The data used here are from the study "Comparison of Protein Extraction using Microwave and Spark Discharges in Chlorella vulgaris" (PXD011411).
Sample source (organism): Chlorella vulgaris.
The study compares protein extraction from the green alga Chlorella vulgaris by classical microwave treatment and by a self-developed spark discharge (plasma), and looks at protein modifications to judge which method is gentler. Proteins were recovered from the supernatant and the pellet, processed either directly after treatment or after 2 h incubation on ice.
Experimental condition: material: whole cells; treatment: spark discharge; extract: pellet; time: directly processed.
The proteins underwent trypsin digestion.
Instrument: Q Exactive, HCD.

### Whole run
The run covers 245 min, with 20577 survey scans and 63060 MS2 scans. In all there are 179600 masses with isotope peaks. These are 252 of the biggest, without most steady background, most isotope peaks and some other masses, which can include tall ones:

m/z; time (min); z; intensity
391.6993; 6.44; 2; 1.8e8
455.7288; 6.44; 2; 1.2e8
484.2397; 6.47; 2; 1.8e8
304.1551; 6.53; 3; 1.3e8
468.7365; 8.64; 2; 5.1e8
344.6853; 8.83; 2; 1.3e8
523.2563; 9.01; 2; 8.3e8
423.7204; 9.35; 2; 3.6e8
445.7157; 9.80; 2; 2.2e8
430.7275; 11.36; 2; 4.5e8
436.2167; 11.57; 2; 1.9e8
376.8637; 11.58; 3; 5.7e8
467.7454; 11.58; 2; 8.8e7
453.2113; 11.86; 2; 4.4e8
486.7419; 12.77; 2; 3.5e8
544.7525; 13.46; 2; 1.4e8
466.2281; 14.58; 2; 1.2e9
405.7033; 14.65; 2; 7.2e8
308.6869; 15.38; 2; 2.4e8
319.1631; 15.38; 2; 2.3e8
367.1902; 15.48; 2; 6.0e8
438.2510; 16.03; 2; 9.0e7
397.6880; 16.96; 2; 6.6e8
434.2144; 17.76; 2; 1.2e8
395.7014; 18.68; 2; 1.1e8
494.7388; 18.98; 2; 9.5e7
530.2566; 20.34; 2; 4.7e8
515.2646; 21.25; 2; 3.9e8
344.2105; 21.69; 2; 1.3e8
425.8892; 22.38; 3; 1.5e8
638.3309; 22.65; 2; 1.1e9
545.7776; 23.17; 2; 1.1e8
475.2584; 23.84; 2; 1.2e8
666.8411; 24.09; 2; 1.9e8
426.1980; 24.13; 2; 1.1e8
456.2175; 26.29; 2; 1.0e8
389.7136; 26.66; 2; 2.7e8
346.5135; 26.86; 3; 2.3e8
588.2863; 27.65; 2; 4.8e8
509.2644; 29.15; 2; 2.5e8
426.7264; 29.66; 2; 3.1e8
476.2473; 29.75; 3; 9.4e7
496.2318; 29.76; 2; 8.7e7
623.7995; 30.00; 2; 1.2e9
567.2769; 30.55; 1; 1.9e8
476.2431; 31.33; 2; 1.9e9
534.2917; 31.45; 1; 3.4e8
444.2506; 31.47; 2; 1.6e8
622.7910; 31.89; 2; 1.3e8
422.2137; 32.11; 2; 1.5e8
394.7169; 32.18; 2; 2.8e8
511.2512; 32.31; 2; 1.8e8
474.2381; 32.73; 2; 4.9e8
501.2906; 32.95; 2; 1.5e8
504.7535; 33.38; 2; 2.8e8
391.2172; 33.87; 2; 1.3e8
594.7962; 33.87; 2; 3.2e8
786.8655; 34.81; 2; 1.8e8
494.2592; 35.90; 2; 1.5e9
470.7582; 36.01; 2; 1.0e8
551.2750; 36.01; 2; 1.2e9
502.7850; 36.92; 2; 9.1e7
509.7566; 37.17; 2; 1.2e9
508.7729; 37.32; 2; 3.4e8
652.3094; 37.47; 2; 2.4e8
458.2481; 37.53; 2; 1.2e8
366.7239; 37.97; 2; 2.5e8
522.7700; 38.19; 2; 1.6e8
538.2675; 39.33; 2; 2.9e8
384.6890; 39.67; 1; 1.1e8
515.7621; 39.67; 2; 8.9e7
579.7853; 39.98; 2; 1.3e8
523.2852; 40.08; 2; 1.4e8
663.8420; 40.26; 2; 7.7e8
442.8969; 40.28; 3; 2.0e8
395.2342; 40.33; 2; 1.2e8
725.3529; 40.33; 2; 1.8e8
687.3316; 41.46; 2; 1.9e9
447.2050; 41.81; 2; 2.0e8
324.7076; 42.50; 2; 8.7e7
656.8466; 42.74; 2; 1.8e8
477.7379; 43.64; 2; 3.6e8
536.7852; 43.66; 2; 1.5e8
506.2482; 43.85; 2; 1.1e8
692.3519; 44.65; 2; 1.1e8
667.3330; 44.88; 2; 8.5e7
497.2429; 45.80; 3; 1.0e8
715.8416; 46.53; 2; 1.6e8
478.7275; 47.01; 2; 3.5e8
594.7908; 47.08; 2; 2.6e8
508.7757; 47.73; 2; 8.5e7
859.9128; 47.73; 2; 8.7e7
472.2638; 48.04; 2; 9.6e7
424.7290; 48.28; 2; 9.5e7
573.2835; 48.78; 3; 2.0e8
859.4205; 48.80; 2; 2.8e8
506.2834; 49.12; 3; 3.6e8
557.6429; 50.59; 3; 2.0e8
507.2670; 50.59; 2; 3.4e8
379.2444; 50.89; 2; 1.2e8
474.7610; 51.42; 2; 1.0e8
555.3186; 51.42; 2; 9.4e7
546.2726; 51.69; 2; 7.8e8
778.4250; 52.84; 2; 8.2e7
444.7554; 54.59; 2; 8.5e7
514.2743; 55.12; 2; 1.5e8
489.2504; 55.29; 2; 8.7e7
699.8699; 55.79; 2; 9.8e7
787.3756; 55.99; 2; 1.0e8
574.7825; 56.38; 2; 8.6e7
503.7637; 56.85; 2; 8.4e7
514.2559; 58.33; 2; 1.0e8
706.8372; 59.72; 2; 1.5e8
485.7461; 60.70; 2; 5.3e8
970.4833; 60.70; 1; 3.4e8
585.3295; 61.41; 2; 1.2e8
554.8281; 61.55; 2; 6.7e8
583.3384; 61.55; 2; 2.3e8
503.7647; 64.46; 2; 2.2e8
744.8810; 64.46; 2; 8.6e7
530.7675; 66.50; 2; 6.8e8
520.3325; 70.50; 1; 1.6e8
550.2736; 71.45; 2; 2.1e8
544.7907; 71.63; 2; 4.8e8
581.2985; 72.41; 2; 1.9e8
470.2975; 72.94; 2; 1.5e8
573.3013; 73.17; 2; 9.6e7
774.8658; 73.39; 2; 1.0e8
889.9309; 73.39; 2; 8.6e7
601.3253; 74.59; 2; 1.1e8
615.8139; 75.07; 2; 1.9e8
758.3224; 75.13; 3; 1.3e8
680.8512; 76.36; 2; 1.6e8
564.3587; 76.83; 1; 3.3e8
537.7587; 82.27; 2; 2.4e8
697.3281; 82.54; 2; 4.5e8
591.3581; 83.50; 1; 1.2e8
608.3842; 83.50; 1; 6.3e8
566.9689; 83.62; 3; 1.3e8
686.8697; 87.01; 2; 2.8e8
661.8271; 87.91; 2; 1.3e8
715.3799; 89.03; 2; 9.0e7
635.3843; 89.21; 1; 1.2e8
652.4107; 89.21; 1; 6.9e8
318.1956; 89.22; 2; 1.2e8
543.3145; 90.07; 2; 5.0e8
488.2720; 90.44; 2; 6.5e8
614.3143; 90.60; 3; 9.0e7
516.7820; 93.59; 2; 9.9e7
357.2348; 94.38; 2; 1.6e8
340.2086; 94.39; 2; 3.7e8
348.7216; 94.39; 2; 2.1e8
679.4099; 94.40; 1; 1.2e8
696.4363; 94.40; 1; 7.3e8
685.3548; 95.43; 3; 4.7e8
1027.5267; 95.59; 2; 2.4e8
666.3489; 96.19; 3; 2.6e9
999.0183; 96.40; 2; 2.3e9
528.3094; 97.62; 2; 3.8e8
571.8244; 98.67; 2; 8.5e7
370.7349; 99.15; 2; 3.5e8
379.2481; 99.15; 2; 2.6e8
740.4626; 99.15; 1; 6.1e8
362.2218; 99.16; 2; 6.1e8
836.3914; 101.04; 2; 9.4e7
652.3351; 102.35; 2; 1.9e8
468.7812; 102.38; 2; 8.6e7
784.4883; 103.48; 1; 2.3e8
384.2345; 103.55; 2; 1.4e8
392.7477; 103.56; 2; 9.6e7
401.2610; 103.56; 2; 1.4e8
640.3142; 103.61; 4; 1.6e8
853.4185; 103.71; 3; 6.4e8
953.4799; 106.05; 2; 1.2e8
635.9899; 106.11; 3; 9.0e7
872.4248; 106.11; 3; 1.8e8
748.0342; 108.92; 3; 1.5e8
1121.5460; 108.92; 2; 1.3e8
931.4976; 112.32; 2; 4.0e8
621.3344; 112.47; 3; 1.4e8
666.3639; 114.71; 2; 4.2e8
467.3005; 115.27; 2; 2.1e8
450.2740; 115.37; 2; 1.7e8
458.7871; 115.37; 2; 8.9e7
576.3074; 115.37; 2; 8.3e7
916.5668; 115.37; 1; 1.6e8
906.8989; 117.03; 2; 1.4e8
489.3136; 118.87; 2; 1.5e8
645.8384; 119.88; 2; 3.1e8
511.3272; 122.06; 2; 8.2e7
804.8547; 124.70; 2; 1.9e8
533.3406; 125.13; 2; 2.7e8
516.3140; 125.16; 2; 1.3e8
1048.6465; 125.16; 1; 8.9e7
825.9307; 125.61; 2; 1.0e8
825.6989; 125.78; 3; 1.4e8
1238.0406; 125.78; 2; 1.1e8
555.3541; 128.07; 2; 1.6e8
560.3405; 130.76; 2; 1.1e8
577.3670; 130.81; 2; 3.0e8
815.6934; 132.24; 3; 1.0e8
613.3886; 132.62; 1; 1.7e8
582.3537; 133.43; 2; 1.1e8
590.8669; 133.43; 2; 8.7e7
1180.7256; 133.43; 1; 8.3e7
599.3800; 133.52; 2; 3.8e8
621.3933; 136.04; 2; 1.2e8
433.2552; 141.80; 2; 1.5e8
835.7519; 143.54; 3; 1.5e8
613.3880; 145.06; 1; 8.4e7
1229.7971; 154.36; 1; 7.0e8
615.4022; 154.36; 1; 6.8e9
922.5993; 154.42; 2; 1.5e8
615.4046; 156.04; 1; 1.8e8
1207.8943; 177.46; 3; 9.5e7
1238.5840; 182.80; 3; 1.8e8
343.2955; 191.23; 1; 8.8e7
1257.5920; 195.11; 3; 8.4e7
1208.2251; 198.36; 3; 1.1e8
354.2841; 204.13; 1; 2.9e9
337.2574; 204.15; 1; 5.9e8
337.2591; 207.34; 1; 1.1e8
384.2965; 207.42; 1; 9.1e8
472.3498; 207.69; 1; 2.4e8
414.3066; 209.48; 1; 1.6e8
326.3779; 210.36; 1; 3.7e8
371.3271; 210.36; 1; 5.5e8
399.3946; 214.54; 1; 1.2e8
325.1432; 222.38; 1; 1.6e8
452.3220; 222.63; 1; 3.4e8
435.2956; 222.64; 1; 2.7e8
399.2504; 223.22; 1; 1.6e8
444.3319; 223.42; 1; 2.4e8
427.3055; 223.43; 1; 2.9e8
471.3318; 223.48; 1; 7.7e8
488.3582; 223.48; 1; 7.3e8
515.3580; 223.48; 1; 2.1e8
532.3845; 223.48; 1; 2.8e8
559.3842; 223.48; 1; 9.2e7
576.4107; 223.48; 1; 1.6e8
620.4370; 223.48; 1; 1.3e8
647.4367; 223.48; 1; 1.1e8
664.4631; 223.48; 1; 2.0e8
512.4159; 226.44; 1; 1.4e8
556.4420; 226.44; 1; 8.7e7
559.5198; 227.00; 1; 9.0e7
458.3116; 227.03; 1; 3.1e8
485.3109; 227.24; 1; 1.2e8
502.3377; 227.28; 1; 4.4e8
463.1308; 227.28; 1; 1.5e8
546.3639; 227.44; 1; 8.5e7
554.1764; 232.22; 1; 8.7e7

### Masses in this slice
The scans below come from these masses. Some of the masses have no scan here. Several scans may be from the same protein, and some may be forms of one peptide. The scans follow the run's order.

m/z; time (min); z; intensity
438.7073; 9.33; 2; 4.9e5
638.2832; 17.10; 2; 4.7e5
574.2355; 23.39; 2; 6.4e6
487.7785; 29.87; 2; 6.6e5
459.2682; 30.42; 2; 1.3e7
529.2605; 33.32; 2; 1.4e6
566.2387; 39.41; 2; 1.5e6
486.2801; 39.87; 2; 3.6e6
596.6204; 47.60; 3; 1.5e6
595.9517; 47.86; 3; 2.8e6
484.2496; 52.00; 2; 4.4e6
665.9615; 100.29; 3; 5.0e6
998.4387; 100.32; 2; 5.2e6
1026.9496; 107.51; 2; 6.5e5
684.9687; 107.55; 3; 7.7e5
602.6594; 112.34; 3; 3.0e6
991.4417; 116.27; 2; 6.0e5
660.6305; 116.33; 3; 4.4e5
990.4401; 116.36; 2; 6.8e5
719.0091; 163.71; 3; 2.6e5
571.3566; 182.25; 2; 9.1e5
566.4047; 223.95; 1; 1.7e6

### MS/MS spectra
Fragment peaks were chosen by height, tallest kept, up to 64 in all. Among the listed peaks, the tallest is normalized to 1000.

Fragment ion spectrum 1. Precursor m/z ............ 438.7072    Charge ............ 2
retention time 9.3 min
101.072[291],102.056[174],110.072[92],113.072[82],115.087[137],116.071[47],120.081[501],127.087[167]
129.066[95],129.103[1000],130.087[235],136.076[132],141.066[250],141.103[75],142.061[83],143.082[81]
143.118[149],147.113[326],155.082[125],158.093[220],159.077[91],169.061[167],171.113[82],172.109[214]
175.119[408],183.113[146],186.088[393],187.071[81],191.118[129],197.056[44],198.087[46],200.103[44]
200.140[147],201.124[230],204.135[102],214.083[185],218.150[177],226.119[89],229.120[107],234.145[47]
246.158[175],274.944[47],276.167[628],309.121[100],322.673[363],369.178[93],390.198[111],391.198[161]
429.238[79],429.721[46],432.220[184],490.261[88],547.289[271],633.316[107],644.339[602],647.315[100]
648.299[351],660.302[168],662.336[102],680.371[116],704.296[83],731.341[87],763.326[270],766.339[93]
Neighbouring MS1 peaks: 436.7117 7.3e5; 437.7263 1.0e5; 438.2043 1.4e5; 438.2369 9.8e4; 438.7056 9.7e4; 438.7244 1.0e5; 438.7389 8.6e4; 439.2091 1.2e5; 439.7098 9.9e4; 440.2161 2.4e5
Interpretation: IDSEGEAR (prob. 80%)
Annotation:
175.119,y1
246.158,y2
432.220,y4
648.299,y6
763.326,y7
229.120,b2
158.093,y1-NH3
201.124,a2
102.056,imm. E

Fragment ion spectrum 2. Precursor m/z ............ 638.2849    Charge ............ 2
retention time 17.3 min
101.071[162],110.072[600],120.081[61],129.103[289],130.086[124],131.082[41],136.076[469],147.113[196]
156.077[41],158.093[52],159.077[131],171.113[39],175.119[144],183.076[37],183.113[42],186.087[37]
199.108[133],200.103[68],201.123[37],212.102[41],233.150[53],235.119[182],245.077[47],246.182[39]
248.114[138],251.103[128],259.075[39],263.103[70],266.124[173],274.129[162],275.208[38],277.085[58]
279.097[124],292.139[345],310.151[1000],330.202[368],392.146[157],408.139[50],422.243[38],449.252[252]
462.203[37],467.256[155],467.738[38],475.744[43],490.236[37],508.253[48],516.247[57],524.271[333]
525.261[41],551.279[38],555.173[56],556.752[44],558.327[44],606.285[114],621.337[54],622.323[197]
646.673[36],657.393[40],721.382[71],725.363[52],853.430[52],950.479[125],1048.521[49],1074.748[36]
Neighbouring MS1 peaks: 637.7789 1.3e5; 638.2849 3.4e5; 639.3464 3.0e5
Interpretation: YDEM(+15.99)VAEM(+15.99)KK (prob. 99%)
Annotation:
147.113,y1
275.208,y2
422.243,y3
622.323,y5
556.752,y9++
279.097,b2
408.139,b3
555.173,b4
129.103,y1-H2O
130.086,y1-NH3
558.327,y5-CH4SO
657.393,y6-CH4SO
490.236,y8-H2O++
251.103,a2
606.285,parent-CH4SO++
136.076,imm. Y

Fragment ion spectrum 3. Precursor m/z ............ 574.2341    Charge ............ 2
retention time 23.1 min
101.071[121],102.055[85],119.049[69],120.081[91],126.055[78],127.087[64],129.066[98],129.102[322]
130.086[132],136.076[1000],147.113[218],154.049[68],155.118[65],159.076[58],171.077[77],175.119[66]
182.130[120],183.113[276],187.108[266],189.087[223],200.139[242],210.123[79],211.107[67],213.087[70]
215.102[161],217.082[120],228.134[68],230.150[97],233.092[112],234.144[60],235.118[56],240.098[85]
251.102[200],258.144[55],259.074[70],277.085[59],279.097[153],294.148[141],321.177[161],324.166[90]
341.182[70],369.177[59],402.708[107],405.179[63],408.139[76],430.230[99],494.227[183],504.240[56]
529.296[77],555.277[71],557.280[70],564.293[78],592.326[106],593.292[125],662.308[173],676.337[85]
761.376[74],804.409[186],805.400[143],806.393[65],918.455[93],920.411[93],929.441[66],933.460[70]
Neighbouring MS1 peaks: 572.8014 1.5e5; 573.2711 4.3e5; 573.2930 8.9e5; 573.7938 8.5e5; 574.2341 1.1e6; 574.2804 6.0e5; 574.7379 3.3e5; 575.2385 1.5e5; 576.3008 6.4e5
Against scan 2, this peptide measures about 128.10 Da lighter. Recurring here: scan 2's b2, b3 and y1. Moved by the same mass: scan 2's y3 to 294.148 (y2 here), y5 to 494.227 (y4 here).
Interpretation: YDEM(+15.99)VAEM(+15.99)K (prob. 99%)
Annotation:
147.113,y1
294.148,y2
494.227,y4
593.292,y5
279.097,b2
408.139,b3
129.102,y1-H2O
130.086,y1-NH3
230.150,y2-CH4SO
405.179,y3-H2O
430.230,y4-CH4SO
529.296,y5-CH4SO
676.337,y6-CH4SO
251.102,a2
102.055,imm. E
136.076,imm. Y

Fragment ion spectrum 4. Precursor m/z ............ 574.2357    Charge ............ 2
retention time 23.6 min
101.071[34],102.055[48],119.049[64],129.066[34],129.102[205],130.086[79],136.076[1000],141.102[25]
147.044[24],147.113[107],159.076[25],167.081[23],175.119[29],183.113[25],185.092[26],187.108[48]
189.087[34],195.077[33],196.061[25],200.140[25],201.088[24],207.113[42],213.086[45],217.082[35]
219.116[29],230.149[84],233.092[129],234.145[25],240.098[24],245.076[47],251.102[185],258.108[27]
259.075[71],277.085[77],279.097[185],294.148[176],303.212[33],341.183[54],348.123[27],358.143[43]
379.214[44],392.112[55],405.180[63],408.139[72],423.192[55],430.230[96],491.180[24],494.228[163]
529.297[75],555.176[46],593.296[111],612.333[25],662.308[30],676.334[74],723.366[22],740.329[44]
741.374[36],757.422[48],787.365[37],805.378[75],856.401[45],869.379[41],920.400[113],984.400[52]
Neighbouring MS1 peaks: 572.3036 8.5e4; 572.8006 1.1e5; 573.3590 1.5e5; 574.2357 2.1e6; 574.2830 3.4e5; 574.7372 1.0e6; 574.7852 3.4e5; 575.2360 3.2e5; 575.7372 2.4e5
Same precursor as scan 3. Recurring here: scan 3's b2, b3, y1, y2, y4 and y5.
Interpretation: YDEM(+15.99)VAEM(+15.99)K (prob. 99%)
Annotation:
147.113,y1
294.148,y2
423.192,y3
494.228,y4
593.296,y5
740.329,y6
869.379,y7
984.400,y8
279.097,b2
408.139,b3
555.176,b4
129.102,y1-H2O
130.086,y1-NH3
230.149,y2-CH4SO
405.180,y3-H2O
430.230,y4-CH4SO
529.297,y5-CH4SO
676.334,y6-CH4SO
805.378,y7-CH4SO
920.400,y8-CH4SO
491.180,b4-CH4SO
251.102,a2
201.088,int. AE
217.082,int. DE-CO
245.076,int. DE
259.075,int. EM(+15.99)-H2O
277.085,int. EM(+15.99)
348.123,int. AEM(+15.99)
392.112,int. DEM(+15.99)
102.055,imm. E
136.076,imm. Y

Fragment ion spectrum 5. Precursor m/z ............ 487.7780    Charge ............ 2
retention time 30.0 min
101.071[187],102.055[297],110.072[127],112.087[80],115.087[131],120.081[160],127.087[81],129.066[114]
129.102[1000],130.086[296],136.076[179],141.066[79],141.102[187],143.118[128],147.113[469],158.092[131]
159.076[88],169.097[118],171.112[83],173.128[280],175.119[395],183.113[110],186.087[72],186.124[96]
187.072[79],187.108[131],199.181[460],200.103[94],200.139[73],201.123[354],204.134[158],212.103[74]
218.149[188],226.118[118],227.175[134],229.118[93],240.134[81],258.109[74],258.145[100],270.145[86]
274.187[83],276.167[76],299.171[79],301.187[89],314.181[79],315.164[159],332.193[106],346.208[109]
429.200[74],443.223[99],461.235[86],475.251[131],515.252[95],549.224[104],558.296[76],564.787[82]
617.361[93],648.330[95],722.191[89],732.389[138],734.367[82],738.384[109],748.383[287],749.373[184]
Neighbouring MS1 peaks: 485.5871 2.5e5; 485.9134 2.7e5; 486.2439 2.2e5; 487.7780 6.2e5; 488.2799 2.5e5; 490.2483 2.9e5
Interpretation: unassigned

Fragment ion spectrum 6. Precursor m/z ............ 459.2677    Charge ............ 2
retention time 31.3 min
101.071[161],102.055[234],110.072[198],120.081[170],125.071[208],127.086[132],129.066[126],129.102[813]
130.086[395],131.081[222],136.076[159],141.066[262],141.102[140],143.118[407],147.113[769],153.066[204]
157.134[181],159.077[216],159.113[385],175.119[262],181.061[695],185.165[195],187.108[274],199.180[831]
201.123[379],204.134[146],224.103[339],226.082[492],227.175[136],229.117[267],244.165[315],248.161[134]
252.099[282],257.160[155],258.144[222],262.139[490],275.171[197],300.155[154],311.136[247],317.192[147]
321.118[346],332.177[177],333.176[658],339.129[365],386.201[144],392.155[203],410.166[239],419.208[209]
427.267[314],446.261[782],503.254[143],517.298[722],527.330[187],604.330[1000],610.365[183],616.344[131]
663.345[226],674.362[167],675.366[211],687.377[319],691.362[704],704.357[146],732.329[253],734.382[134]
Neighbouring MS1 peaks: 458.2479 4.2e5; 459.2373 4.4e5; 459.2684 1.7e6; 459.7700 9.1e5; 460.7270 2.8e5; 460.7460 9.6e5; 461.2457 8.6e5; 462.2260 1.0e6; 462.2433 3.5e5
Interpretation: IISSIEQK (prob. 99%)
Annotation:
147.113,y1
275.171,y2
517.298,y4
604.330,y5
691.362,y6
227.175,b2
129.102,y1-H2O
130.086,y1-NH3
257.160,y2-H2O
258.144,y2-NH3
386.201,y3-H2O
199.180,a2
101.071,imm. Q
102.055,imm. E

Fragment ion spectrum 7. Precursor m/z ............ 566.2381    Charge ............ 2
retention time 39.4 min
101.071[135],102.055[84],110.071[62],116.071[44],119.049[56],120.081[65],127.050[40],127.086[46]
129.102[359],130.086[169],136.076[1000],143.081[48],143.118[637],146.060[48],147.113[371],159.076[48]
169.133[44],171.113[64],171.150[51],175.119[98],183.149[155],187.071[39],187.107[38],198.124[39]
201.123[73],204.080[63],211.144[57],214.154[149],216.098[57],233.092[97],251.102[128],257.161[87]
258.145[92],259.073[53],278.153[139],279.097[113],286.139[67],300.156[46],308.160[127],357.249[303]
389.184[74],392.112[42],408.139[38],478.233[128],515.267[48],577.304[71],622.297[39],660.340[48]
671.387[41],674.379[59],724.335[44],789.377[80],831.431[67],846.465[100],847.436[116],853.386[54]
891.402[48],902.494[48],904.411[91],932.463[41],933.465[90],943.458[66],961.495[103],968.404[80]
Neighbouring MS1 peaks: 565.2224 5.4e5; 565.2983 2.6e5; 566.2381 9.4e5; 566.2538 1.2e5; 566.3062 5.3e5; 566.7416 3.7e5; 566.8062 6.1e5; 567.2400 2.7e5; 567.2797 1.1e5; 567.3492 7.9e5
Compared with scan 3, the neutral mass is about 15.99 Da lighter. Shared peaks include scan 3's b2, b3 and y1. Shifted by that mass: scan 3's y2 to 278.153, y4 to 478.233, y5 to 577.304.
Interpretation: YDEM(+15.99)VAEMK (prob. 99%)
Annotation:
147.113,y1
278.153,y2
478.233,y4
577.304,y5
724.335,y6
853.386,y7
968.404,y8
279.097,b2
408.139,b3
129.102,y1-H2O
130.086,y1-NH3
389.184,y3-H2O
660.340,y6-CH4SO
789.377,y7-CH4SO
904.411,y8-CH4SO
251.102,a2
300.156,int. VAE
392.112,int. DEM(+15.99)
102.055,imm. E
136.076,imm. Y

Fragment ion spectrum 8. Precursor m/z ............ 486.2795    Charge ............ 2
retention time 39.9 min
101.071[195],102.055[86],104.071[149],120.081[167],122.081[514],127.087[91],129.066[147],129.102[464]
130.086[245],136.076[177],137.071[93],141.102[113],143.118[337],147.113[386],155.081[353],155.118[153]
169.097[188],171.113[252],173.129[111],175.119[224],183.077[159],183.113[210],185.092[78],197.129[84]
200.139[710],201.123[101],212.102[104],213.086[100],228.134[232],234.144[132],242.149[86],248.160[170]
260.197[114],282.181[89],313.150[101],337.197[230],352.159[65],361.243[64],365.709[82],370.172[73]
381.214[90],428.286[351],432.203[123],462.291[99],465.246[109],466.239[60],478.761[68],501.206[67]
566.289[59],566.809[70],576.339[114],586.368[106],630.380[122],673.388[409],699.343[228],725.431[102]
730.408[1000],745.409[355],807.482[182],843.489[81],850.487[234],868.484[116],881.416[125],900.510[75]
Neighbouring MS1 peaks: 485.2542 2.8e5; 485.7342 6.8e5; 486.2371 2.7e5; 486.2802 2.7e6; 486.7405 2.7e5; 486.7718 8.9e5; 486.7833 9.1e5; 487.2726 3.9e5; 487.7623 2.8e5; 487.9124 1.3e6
Interpretation: AGLGPNTLTK (prob. 99%)
Annotation:
147.113,y1
248.160,y2
361.243,y3
462.291,y4
576.339,y5
673.388,y6
337.197,y6++
730.408,y7
365.709,y7++
843.489,y8
900.510,y9
129.066,b2
242.149,b3
129.102,y1-H2O
130.086,y1-NH3
101.071,a2
228.134,int. GLG
313.150,int. PNT
370.172,int. GPNT

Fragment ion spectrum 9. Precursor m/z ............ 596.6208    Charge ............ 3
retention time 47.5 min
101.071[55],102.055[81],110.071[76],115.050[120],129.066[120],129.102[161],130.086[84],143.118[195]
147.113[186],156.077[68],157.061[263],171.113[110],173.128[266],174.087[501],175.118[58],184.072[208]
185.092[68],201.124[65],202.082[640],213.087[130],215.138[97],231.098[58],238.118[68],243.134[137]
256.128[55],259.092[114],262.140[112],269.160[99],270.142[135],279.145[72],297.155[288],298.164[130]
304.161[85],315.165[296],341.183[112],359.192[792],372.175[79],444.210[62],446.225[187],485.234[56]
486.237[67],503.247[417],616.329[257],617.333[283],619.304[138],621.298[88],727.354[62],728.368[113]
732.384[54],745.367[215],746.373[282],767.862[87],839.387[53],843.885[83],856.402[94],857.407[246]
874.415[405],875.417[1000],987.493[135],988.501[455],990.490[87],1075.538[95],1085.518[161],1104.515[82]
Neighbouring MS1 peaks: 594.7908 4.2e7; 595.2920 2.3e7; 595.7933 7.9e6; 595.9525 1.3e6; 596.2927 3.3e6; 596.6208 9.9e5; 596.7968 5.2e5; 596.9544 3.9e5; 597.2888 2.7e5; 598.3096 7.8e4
Interpretation: VAQM(+15.99)VHDQELSVEER selected as M+2 (prob. 85%)
Annotation:
175.118,y1
304.161,y2
619.304,y5
732.384,y6
1104.515,y9
621.298,y10++
843.885,y14++
171.113,b2
486.237,y8-H2O++
143.118,a2
101.071,imm. Q
102.055,imm. E
110.071,imm. H

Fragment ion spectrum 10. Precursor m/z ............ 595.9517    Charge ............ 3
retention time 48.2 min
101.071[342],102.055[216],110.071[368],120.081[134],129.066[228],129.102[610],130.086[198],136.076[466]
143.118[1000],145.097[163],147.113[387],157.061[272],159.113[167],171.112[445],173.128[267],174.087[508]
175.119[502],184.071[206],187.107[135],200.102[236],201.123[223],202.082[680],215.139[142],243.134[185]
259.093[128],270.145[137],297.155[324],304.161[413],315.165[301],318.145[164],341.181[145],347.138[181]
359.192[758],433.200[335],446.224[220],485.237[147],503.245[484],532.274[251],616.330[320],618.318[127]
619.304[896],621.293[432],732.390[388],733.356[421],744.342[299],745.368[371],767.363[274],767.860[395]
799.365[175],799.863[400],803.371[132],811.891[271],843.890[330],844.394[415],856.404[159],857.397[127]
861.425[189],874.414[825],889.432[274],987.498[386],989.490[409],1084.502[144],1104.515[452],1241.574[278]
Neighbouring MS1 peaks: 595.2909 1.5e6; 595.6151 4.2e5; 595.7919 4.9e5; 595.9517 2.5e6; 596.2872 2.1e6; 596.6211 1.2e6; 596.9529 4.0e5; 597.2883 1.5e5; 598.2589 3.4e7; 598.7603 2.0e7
Interpretation: VAQM(+15.99)VHDQELSVEER (prob. 99%)
Annotation:
175.119,y1
304.161,y2
433.200,y3
532.274,y4
619.304,y5
732.390,y6
861.425,y7
989.490,y8
1104.515,y9
1241.574,y10
621.293,y10++
744.342,y12++
843.890,y14++
171.112,b2
844.394,y7-NH3
799.365,y13-H2O++
799.863,y13-NH3++
811.891,y14-CH4SO++
143.118,a2
347.138,int. AQM(+15.99)
101.071,imm. Q
102.055,imm. E
110.071,imm. H
Probable second peptide in the scan: NSIEELGSPDK (2+, m/z 594.79): y1 147.113, b2 202.082, b3 315.165, y3 359.192, y4 446.224, y5 503.245, y6 616.330, y7 745.368, y8 874.414, y9 987.498

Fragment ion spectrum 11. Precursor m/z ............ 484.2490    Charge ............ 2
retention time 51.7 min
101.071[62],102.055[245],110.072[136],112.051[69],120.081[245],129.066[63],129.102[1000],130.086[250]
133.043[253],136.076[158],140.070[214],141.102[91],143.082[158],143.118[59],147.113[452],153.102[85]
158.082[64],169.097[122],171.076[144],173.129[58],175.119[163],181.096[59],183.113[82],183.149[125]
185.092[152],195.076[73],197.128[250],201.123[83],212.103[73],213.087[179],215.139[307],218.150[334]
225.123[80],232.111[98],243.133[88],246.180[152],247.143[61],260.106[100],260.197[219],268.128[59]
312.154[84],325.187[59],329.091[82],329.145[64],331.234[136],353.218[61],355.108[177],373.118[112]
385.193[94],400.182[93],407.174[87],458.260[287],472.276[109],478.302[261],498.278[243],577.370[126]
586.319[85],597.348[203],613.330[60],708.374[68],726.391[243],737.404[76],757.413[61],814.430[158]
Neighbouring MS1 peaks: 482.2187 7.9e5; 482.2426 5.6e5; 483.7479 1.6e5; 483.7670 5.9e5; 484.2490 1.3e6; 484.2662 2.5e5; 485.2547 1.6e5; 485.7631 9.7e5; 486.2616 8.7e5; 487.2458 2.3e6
Interpretation: ETC(+57.02)VFLAK (prob. 98%)
Annotation:
147.113,y1
218.150,y2
331.234,y3
478.302,y4
577.370,y5
737.404,y6
129.102,y1-H2O
130.086,y1-NH3
201.123,y2-NH3
213.087,b2-H2O
373.118,b3-H2O
102.055,a1
407.174,int. C(+57.02)VF
120.081,imm. F
133.043,imm. C(cam)

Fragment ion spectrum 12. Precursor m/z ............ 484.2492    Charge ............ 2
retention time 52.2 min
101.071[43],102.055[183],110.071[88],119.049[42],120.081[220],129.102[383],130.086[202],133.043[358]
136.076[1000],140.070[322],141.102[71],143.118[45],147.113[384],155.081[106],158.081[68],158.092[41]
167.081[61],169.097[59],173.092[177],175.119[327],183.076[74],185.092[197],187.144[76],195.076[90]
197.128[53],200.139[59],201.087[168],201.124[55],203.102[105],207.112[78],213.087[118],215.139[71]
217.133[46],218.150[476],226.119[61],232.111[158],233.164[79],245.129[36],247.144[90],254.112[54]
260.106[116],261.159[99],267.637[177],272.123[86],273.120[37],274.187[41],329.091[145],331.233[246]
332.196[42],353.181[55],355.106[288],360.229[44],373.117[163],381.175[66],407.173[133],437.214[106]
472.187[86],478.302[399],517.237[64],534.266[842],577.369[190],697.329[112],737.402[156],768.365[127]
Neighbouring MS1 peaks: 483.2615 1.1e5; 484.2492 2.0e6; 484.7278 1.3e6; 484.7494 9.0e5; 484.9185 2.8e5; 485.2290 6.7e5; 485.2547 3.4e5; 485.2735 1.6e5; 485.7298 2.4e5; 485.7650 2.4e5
The same precursor as scan 11. Recurring here: that scan's y1, y2, y3, y4, y5 and y6.
Interpretation: ETC(+57.02)VFLAK (prob. 99%)
Annotation:
147.113,y1
218.150,y2
331.233,y3
478.302,y4
577.369,y5
737.402,y6
129.102,y1-H2O
130.086,y1-NH3
200.139,y2-H2O
201.124,y2-NH3
213.087,b2-H2O
373.117,b3-H2O
472.187,b4-H2O
102.055,a1
203.102,a2
332.196,int. FLA
360.229,int. VFL
407.173,int. C(+57.02)VF
120.081,imm. F
133.043,imm. C(cam)

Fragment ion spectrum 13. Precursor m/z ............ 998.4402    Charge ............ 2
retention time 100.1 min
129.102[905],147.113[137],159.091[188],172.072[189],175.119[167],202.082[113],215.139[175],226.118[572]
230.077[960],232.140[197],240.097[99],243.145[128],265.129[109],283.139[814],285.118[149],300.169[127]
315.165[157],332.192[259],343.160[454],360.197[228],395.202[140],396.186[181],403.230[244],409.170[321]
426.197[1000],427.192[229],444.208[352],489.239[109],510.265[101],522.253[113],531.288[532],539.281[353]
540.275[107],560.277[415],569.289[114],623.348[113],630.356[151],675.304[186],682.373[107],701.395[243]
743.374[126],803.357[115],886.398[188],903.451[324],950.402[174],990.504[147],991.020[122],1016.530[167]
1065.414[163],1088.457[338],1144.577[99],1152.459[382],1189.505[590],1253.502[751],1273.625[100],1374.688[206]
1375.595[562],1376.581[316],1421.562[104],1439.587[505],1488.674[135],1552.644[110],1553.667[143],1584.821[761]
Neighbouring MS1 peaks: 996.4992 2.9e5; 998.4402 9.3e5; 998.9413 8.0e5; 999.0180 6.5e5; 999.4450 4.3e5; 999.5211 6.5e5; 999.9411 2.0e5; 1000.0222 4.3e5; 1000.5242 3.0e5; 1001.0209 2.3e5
Interpretation: DNLTLWTSDM(+15.99)QDAEQGR (prob. 99%)
Annotation:
175.119,y1
232.140,y2
360.197,y3
489.239,y4
560.277,y5
675.304,y6
803.357,y7
950.402,y8
1065.414,y9
1152.459,y10
1253.502,y11
1439.587,y12
1552.644,y13
230.077,b2
343.160,b3
444.208,b4
743.374,b6
886.398,y8-CH4SO
1088.457,y10-CH4SO
1189.505,y11-CH4SO
1421.562,y12-H2O
1488.674,y13-CH4SO
426.197,b4-H2O
539.281,b5-H2O
202.082,a2
315.165,a3
215.139,int. LT
300.169,int. LW
159.091,imm. W

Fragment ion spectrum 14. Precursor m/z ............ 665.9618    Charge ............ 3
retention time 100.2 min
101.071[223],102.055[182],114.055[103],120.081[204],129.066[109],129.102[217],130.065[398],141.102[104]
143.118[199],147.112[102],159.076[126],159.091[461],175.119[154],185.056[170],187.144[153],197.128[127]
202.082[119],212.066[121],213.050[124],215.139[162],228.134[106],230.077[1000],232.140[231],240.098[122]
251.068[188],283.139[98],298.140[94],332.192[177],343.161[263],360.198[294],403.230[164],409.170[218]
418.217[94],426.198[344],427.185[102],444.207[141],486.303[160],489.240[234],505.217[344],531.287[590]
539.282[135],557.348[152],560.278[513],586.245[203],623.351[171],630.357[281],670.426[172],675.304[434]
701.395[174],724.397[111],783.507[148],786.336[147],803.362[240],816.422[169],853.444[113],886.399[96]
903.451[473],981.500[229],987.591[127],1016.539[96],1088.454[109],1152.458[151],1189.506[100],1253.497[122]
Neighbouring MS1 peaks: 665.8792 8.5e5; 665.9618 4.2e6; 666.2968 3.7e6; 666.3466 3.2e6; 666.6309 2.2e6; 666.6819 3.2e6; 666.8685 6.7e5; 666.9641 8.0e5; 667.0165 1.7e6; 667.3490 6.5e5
Same neutral mass as scan 13, at another charge and at about the same time. The peaks in common include that scan's y2, y3, y4, y5, y6, y7, y10 and y11.
Interpretation: DNLTLWTSDM(+15.99)QDAEQGR (prob. 99%)
Annotation:
175.119,y1
232.140,y2
360.198,y3
489.240,y4
560.278,y5
675.304,y6
803.362,y7
1152.458,y10
1253.497,y11
230.077,b2
343.161,b3
444.207,b4
786.336,y7-NH3
886.399,y8-CH4SO
1088.454,y10-CH4SO
1189.506,y11-CH4SO
212.066,b2-H2O
213.050,b2-NH3
426.198,b4-H2O
427.185,b4-NH3
539.282,b5-H2O
202.082,a2
187.144,int. LT-CO
197.128,int. LT-H2O
215.139,int. LT
228.134,int. NL
101.071,imm. Q
102.055,imm. E
159.091,imm. W

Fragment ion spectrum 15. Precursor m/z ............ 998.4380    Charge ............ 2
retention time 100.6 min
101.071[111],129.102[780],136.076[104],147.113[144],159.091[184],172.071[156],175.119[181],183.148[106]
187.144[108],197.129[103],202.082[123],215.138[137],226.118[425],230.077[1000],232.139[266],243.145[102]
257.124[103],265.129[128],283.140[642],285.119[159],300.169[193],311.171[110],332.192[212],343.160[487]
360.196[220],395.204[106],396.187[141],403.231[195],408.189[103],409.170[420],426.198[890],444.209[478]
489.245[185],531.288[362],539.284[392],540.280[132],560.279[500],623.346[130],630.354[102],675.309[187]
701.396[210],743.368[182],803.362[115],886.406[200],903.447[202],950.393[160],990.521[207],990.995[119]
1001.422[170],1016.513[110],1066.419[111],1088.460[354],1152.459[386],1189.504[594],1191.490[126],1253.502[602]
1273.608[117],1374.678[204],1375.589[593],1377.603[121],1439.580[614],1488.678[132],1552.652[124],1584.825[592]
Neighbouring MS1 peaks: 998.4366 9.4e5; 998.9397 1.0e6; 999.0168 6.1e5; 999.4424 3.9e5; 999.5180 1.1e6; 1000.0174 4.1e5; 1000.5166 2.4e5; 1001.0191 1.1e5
Same neutral mass as scan 14, at another charge and at about the same time. Recurring here: that scan's y2, y3, y4, y5, y6, y7, y10 and y11.
Interpretation: DNLTLWTSDM(+15.99)QDAEQGR (prob. 99%)
Annotation:
175.119,y1
232.139,y2
360.196,y3
489.245,y4
560.279,y5
675.309,y6
803.362,y7
950.393,y8
1152.459,y10
1253.502,y11
1439.580,y12
1552.652,y13
230.077,b2
343.160,b3
444.209,b4
743.368,b6
1001.422,y9-CH4SO
1088.460,y10-CH4SO
1189.504,y11-CH4SO
1375.589,y12-CH4SO
426.198,b4-H2O
539.284,b5-H2O
202.082,a2
187.144,int. LT-CO
197.129,int. LT-H2O
215.138,int. LT
300.169,int. LW
101.071,imm. Q
159.091,imm. W

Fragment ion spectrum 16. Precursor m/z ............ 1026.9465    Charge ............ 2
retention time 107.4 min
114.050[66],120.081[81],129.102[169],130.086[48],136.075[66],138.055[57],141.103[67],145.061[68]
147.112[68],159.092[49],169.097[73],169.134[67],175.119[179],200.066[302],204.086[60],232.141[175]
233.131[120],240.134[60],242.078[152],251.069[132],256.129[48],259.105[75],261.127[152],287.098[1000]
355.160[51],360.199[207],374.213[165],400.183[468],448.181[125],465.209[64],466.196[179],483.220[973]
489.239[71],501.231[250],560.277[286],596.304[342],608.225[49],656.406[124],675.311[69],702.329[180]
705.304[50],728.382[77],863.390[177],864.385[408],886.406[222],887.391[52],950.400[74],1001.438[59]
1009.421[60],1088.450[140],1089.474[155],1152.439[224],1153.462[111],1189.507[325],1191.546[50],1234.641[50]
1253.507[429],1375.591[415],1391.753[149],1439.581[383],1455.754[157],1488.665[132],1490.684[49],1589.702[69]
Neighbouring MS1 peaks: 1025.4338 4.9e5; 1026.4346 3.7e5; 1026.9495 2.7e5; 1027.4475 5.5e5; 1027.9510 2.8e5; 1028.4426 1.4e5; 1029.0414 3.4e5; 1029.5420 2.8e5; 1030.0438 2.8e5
Compared with scan 13, this peptide measures about 57.01 Da heavier. The peaks in common include that scan's y2, y3, y4, y5, y6, y8, y11 and y12. Shifted by that mass: scan 13's b3 to 400.183, b4 to 501.231.
Interpretation: (+57.02)-DNLTLWTSDM(+15.99)QDAEQGR (prob. 70%)
Annotation:
175.119,y1
232.141,y2
360.199,y3
489.239,y4
560.277,y5
675.311,y6
950.400,y8
1253.507,y11
1439.581,y12
287.098,b2
400.183,b3
501.231,b4
886.406,y8-CH4SO
1189.507,y11-CH4SO
1375.591,y12-CH4SO
1488.665,y13-CH4SO
483.220,b4-H2O
596.304,b5-H2O
145.061,a1
259.105,a2
159.092,imm. W

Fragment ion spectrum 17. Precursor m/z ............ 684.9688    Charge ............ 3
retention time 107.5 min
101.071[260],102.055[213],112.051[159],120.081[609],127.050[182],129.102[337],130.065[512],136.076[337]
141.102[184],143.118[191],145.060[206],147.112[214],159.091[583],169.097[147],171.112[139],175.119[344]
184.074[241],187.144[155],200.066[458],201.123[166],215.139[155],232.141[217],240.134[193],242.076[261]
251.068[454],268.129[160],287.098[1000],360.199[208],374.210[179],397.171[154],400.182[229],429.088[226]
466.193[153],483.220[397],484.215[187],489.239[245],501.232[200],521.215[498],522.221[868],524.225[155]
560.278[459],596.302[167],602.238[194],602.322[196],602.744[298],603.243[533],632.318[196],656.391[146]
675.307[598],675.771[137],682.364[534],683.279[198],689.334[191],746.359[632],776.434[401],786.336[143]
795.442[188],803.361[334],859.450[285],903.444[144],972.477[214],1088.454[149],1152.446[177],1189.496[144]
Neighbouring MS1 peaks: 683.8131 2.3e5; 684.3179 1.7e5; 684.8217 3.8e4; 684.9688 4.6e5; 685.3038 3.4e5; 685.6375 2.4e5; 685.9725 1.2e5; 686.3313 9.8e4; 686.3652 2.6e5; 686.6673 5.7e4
Against scan 13, the neutral mass is about 57.02 Da heavier. Shared peaks include that scan's y1, y2, y3, y4, y5, y6, y7 and y10. Shifted by that mass: that scan's b2 to 287.098, b3 to 400.182, b4 to 501.232.
Interpretation: (+57.02)-DNLTLWTSDM(+15.99)QDAEQGR (prob. 60%) / (+57.02)-DNLTLW(+15.99)TSDMQDAEQGR (prob. 10%) / D(+57.02)NLTLWTSDM(+15.99)QDAEQGR (prob. 5%)
Annotation, taking the likeliest candidate:
175.119,y1
232.141,y2
360.199,y3
489.239,y4
560.278,y5
675.307,y6
803.361,y7
1152.446,y10
287.098,b2
400.182,b3
501.232,b4
786.336,y7-NH3
1088.454,y10-CH4SO
483.220,b4-H2O
596.302,b5-H2O
145.060,a1
101.071,imm. Q
102.055,imm. E
159.091,imm. W

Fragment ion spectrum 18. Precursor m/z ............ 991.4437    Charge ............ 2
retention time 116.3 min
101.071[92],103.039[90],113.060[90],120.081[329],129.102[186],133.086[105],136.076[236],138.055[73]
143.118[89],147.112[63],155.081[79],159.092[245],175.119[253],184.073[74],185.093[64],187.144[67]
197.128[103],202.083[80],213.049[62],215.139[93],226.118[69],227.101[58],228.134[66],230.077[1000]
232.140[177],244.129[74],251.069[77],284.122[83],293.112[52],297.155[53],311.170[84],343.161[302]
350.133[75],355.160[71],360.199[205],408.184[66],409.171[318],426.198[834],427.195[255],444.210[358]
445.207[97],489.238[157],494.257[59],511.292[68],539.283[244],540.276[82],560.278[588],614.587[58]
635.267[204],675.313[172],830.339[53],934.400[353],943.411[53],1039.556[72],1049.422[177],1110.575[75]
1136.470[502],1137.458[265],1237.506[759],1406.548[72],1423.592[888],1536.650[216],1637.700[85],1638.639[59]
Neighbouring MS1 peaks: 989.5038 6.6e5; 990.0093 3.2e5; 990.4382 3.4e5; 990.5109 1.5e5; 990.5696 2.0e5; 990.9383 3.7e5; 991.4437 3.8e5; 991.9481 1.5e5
Interpretation: DNLTLWTSDMQDAEQGR selected as M+2 (prob. 99%)
Annotation:
175.119,y1
232.140,y2
360.199,y3
489.238,y4
560.278,y5
675.313,y6
934.400,y8
1049.422,y9
1136.470,y10
1237.506,y11
1423.592,y12
1536.650,y13
1637.700,y14
230.077,b2
343.161,b3
444.210,b4
1406.548,y12-NH3
213.049,b2-NH3
426.198,b4-H2O
539.283,b5-H2O
540.276,b5-NH3
202.083,a2
187.144,int. LT-CO
197.128,int. LT-H2O
215.139,int. LT
228.134,int. NL
101.071,imm. Q
159.092,imm. W

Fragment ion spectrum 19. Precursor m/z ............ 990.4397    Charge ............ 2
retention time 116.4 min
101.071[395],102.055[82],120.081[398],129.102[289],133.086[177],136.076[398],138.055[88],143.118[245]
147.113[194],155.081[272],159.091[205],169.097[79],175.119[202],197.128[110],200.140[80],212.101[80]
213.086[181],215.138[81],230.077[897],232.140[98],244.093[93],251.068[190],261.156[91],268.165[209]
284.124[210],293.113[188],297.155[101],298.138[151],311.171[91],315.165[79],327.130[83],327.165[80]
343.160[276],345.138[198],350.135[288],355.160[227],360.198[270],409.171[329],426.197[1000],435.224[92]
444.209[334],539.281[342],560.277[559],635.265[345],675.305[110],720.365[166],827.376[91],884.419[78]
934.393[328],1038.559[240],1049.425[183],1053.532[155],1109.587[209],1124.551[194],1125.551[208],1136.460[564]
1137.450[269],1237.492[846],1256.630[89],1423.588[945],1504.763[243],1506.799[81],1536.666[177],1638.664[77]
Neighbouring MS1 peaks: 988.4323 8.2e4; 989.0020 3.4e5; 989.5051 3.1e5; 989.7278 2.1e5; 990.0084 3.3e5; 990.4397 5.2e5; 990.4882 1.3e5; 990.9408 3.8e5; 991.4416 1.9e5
Compared with scan 15, this peptide measures about 16.00 Da lighter. Shared peaks include scan 15's b2, b3, b4, y1, y2, y3, y5 and y6. Moved by the same mass: that scan's y8 to 934.393, y10 to 1136.460, y12 to 1423.588, y13 to 1536.666.
Interpretation: DNLTLWTSDMQDAEQGR (prob. 99%)
Annotation:
175.119,y1
232.140,y2
360.198,y3
560.277,y5
675.305,y6
934.393,y8
1049.425,y9
1136.460,y10
1423.588,y12
1536.666,y13
230.077,b2
343.160,b3
444.209,b4
426.197,b4-H2O
539.281,b5-H2O
315.165,a3
197.128,int. LT-H2O
215.138,int. LT
244.093,int. QD
101.071,imm. Q
102.055,imm. E
159.091,imm. W

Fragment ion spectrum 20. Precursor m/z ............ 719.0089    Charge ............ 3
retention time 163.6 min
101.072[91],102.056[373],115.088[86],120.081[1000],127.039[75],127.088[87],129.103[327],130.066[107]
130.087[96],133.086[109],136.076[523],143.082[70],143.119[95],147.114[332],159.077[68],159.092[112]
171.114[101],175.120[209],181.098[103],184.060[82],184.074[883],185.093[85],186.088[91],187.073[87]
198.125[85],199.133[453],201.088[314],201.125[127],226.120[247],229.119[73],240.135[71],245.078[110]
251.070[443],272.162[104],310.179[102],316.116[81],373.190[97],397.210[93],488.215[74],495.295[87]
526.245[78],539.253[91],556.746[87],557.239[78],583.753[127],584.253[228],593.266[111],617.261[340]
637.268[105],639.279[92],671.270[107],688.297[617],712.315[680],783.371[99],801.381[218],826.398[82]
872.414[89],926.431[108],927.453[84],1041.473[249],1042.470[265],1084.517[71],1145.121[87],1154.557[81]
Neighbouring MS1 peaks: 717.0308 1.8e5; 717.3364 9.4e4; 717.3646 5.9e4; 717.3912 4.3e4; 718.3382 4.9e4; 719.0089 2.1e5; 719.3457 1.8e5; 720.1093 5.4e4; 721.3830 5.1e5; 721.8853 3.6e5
Interpretation: (+26.02)-QAFDEAIAELDTLGEESYK (prob. 90%)
Annotation:
147.114,y1
310.179,y2
397.210,y3
526.245,y4
712.315,y6
926.431,y8
1041.473,y9
1154.557,y10
226.120,b2
373.190,b3
488.215,b4
617.261,b5
688.297,b6
801.381,b7
872.414,b8
129.103,y1-H2O
130.087,y1-NH3
671.270,b6-NH3
783.371,b7-H2O
127.088,a1
198.125,a2
143.119,int. LG-CO
159.077,int. GE-CO
171.114,int. LG
187.073,int. GE
201.088,int. EA
201.125,int. LD-CO
229.119,int. LD
245.078,int. DE
272.162,int. TLG
316.116,int. DEA
101.072,imm. Q
102.056,imm. E
120.081,imm. F
136.076,imm. Y
1042.470,y9 13C

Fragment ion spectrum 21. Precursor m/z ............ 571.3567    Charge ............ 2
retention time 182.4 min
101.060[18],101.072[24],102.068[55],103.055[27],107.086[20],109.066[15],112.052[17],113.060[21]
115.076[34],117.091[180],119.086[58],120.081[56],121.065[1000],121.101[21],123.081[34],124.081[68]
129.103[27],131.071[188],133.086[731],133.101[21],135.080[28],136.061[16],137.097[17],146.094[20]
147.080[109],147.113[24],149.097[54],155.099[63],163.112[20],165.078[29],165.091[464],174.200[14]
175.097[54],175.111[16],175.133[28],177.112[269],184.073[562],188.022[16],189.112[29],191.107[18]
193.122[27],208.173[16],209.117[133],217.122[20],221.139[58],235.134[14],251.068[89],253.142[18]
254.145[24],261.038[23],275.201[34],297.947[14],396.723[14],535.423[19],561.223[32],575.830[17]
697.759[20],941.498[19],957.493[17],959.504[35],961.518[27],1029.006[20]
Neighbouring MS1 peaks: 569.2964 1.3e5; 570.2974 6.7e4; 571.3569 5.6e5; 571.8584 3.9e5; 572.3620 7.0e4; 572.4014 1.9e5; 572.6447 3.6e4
Interpretation: unidentified

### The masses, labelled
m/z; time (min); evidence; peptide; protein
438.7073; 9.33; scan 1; IDSEGEAR (uncertain); 40S ribosomal protein S12 (A0A9D4TGH1), if the peptide is right
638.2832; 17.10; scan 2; YDEM(+15.99)VAEM(+15.99)KK; 14-3-3 domain-containing protein (A0A9D4TVA7)
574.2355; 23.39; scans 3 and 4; YDEM(+15.99)VAEM(+15.99)K; 14-3-3 domain-containing protein (A0A9D4TVA7)
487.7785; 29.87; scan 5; unknown; -
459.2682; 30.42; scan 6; IISSIEQK; 14-3-3 domain-containing protein (A0A9D4TVA7)
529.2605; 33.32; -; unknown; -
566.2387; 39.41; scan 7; YDEM(+15.99)VAEMK; 14-3-3 domain-containing protein (A0A9D4TVA7)
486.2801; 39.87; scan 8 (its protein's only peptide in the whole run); AGLGPNTLTK; CobW C-terminal domain-containing protein (A0A9D4TUW9) (rests on one peptide)
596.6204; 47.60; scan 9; VAQM(+15.99)VHDQELSVEER selected as M+2; 14-3-3 domain-containing protein (A0A9D4TVA7)
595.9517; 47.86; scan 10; VAQM(+15.99)VHDQELSVEER; 14-3-3 domain-containing protein (A0A9D4TVA7)
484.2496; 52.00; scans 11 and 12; ETC(+57.02)VFLAK; 14-3-3 domain-containing protein (A0A9D4TVA7)
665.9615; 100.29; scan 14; DNLTLWTSDM(+15.99)QDAEQGR; 14-3-3 domain-containing protein (A0A9D4TVA7)
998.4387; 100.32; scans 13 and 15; DNLTLWTSDM(+15.99)QDAEQGR; 14-3-3 domain-containing protein (A0A9D4TVA7)
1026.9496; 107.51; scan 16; (+57.02)-DNLTLWTSDM(+15.99)QDAEQGR (uncertain); 14-3-3 domain-containing protein (A0A9D4TVA7), if the peptide is right
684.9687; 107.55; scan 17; (+57.02)-DNLTLWTSDM(+15.99)QDAEQGR (uncertain); 14-3-3 domain-containing protein (A0A9D4TVA7), if the peptide is right
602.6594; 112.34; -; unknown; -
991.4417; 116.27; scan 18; DNLTLWTSDMQDAEQGR selected as M+2; 14-3-3 domain-containing protein (A0A9D4TVA7)
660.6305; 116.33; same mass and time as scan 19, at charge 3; DNLTLWTSDMQDAEQGR; 14-3-3 domain-containing protein (A0A9D4TVA7)
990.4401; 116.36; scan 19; DNLTLWTSDMQDAEQGR; 14-3-3 domain-containing protein (A0A9D4TVA7)
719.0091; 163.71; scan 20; (+26.02)-QAFDEAIAELDTLGEESYK; 14-3-3 domain-containing protein (A0A9D4TVA7)
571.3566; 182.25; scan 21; unknown; -
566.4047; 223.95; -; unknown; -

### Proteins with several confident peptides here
- Scans 2, 3, 4, 6, 7, 9, 10, 11, 12, 13, 14, 15, 18, 19 and 20: 7 peptides of 14-3-3 domain-containing protein (D9Q98_001831, A0A9D4TVA7). These scans cover residues 7-14, 22-46, 66-73, 201-219 and 230-246 of its 258 residues. Scans 16 and 17 may belong here too.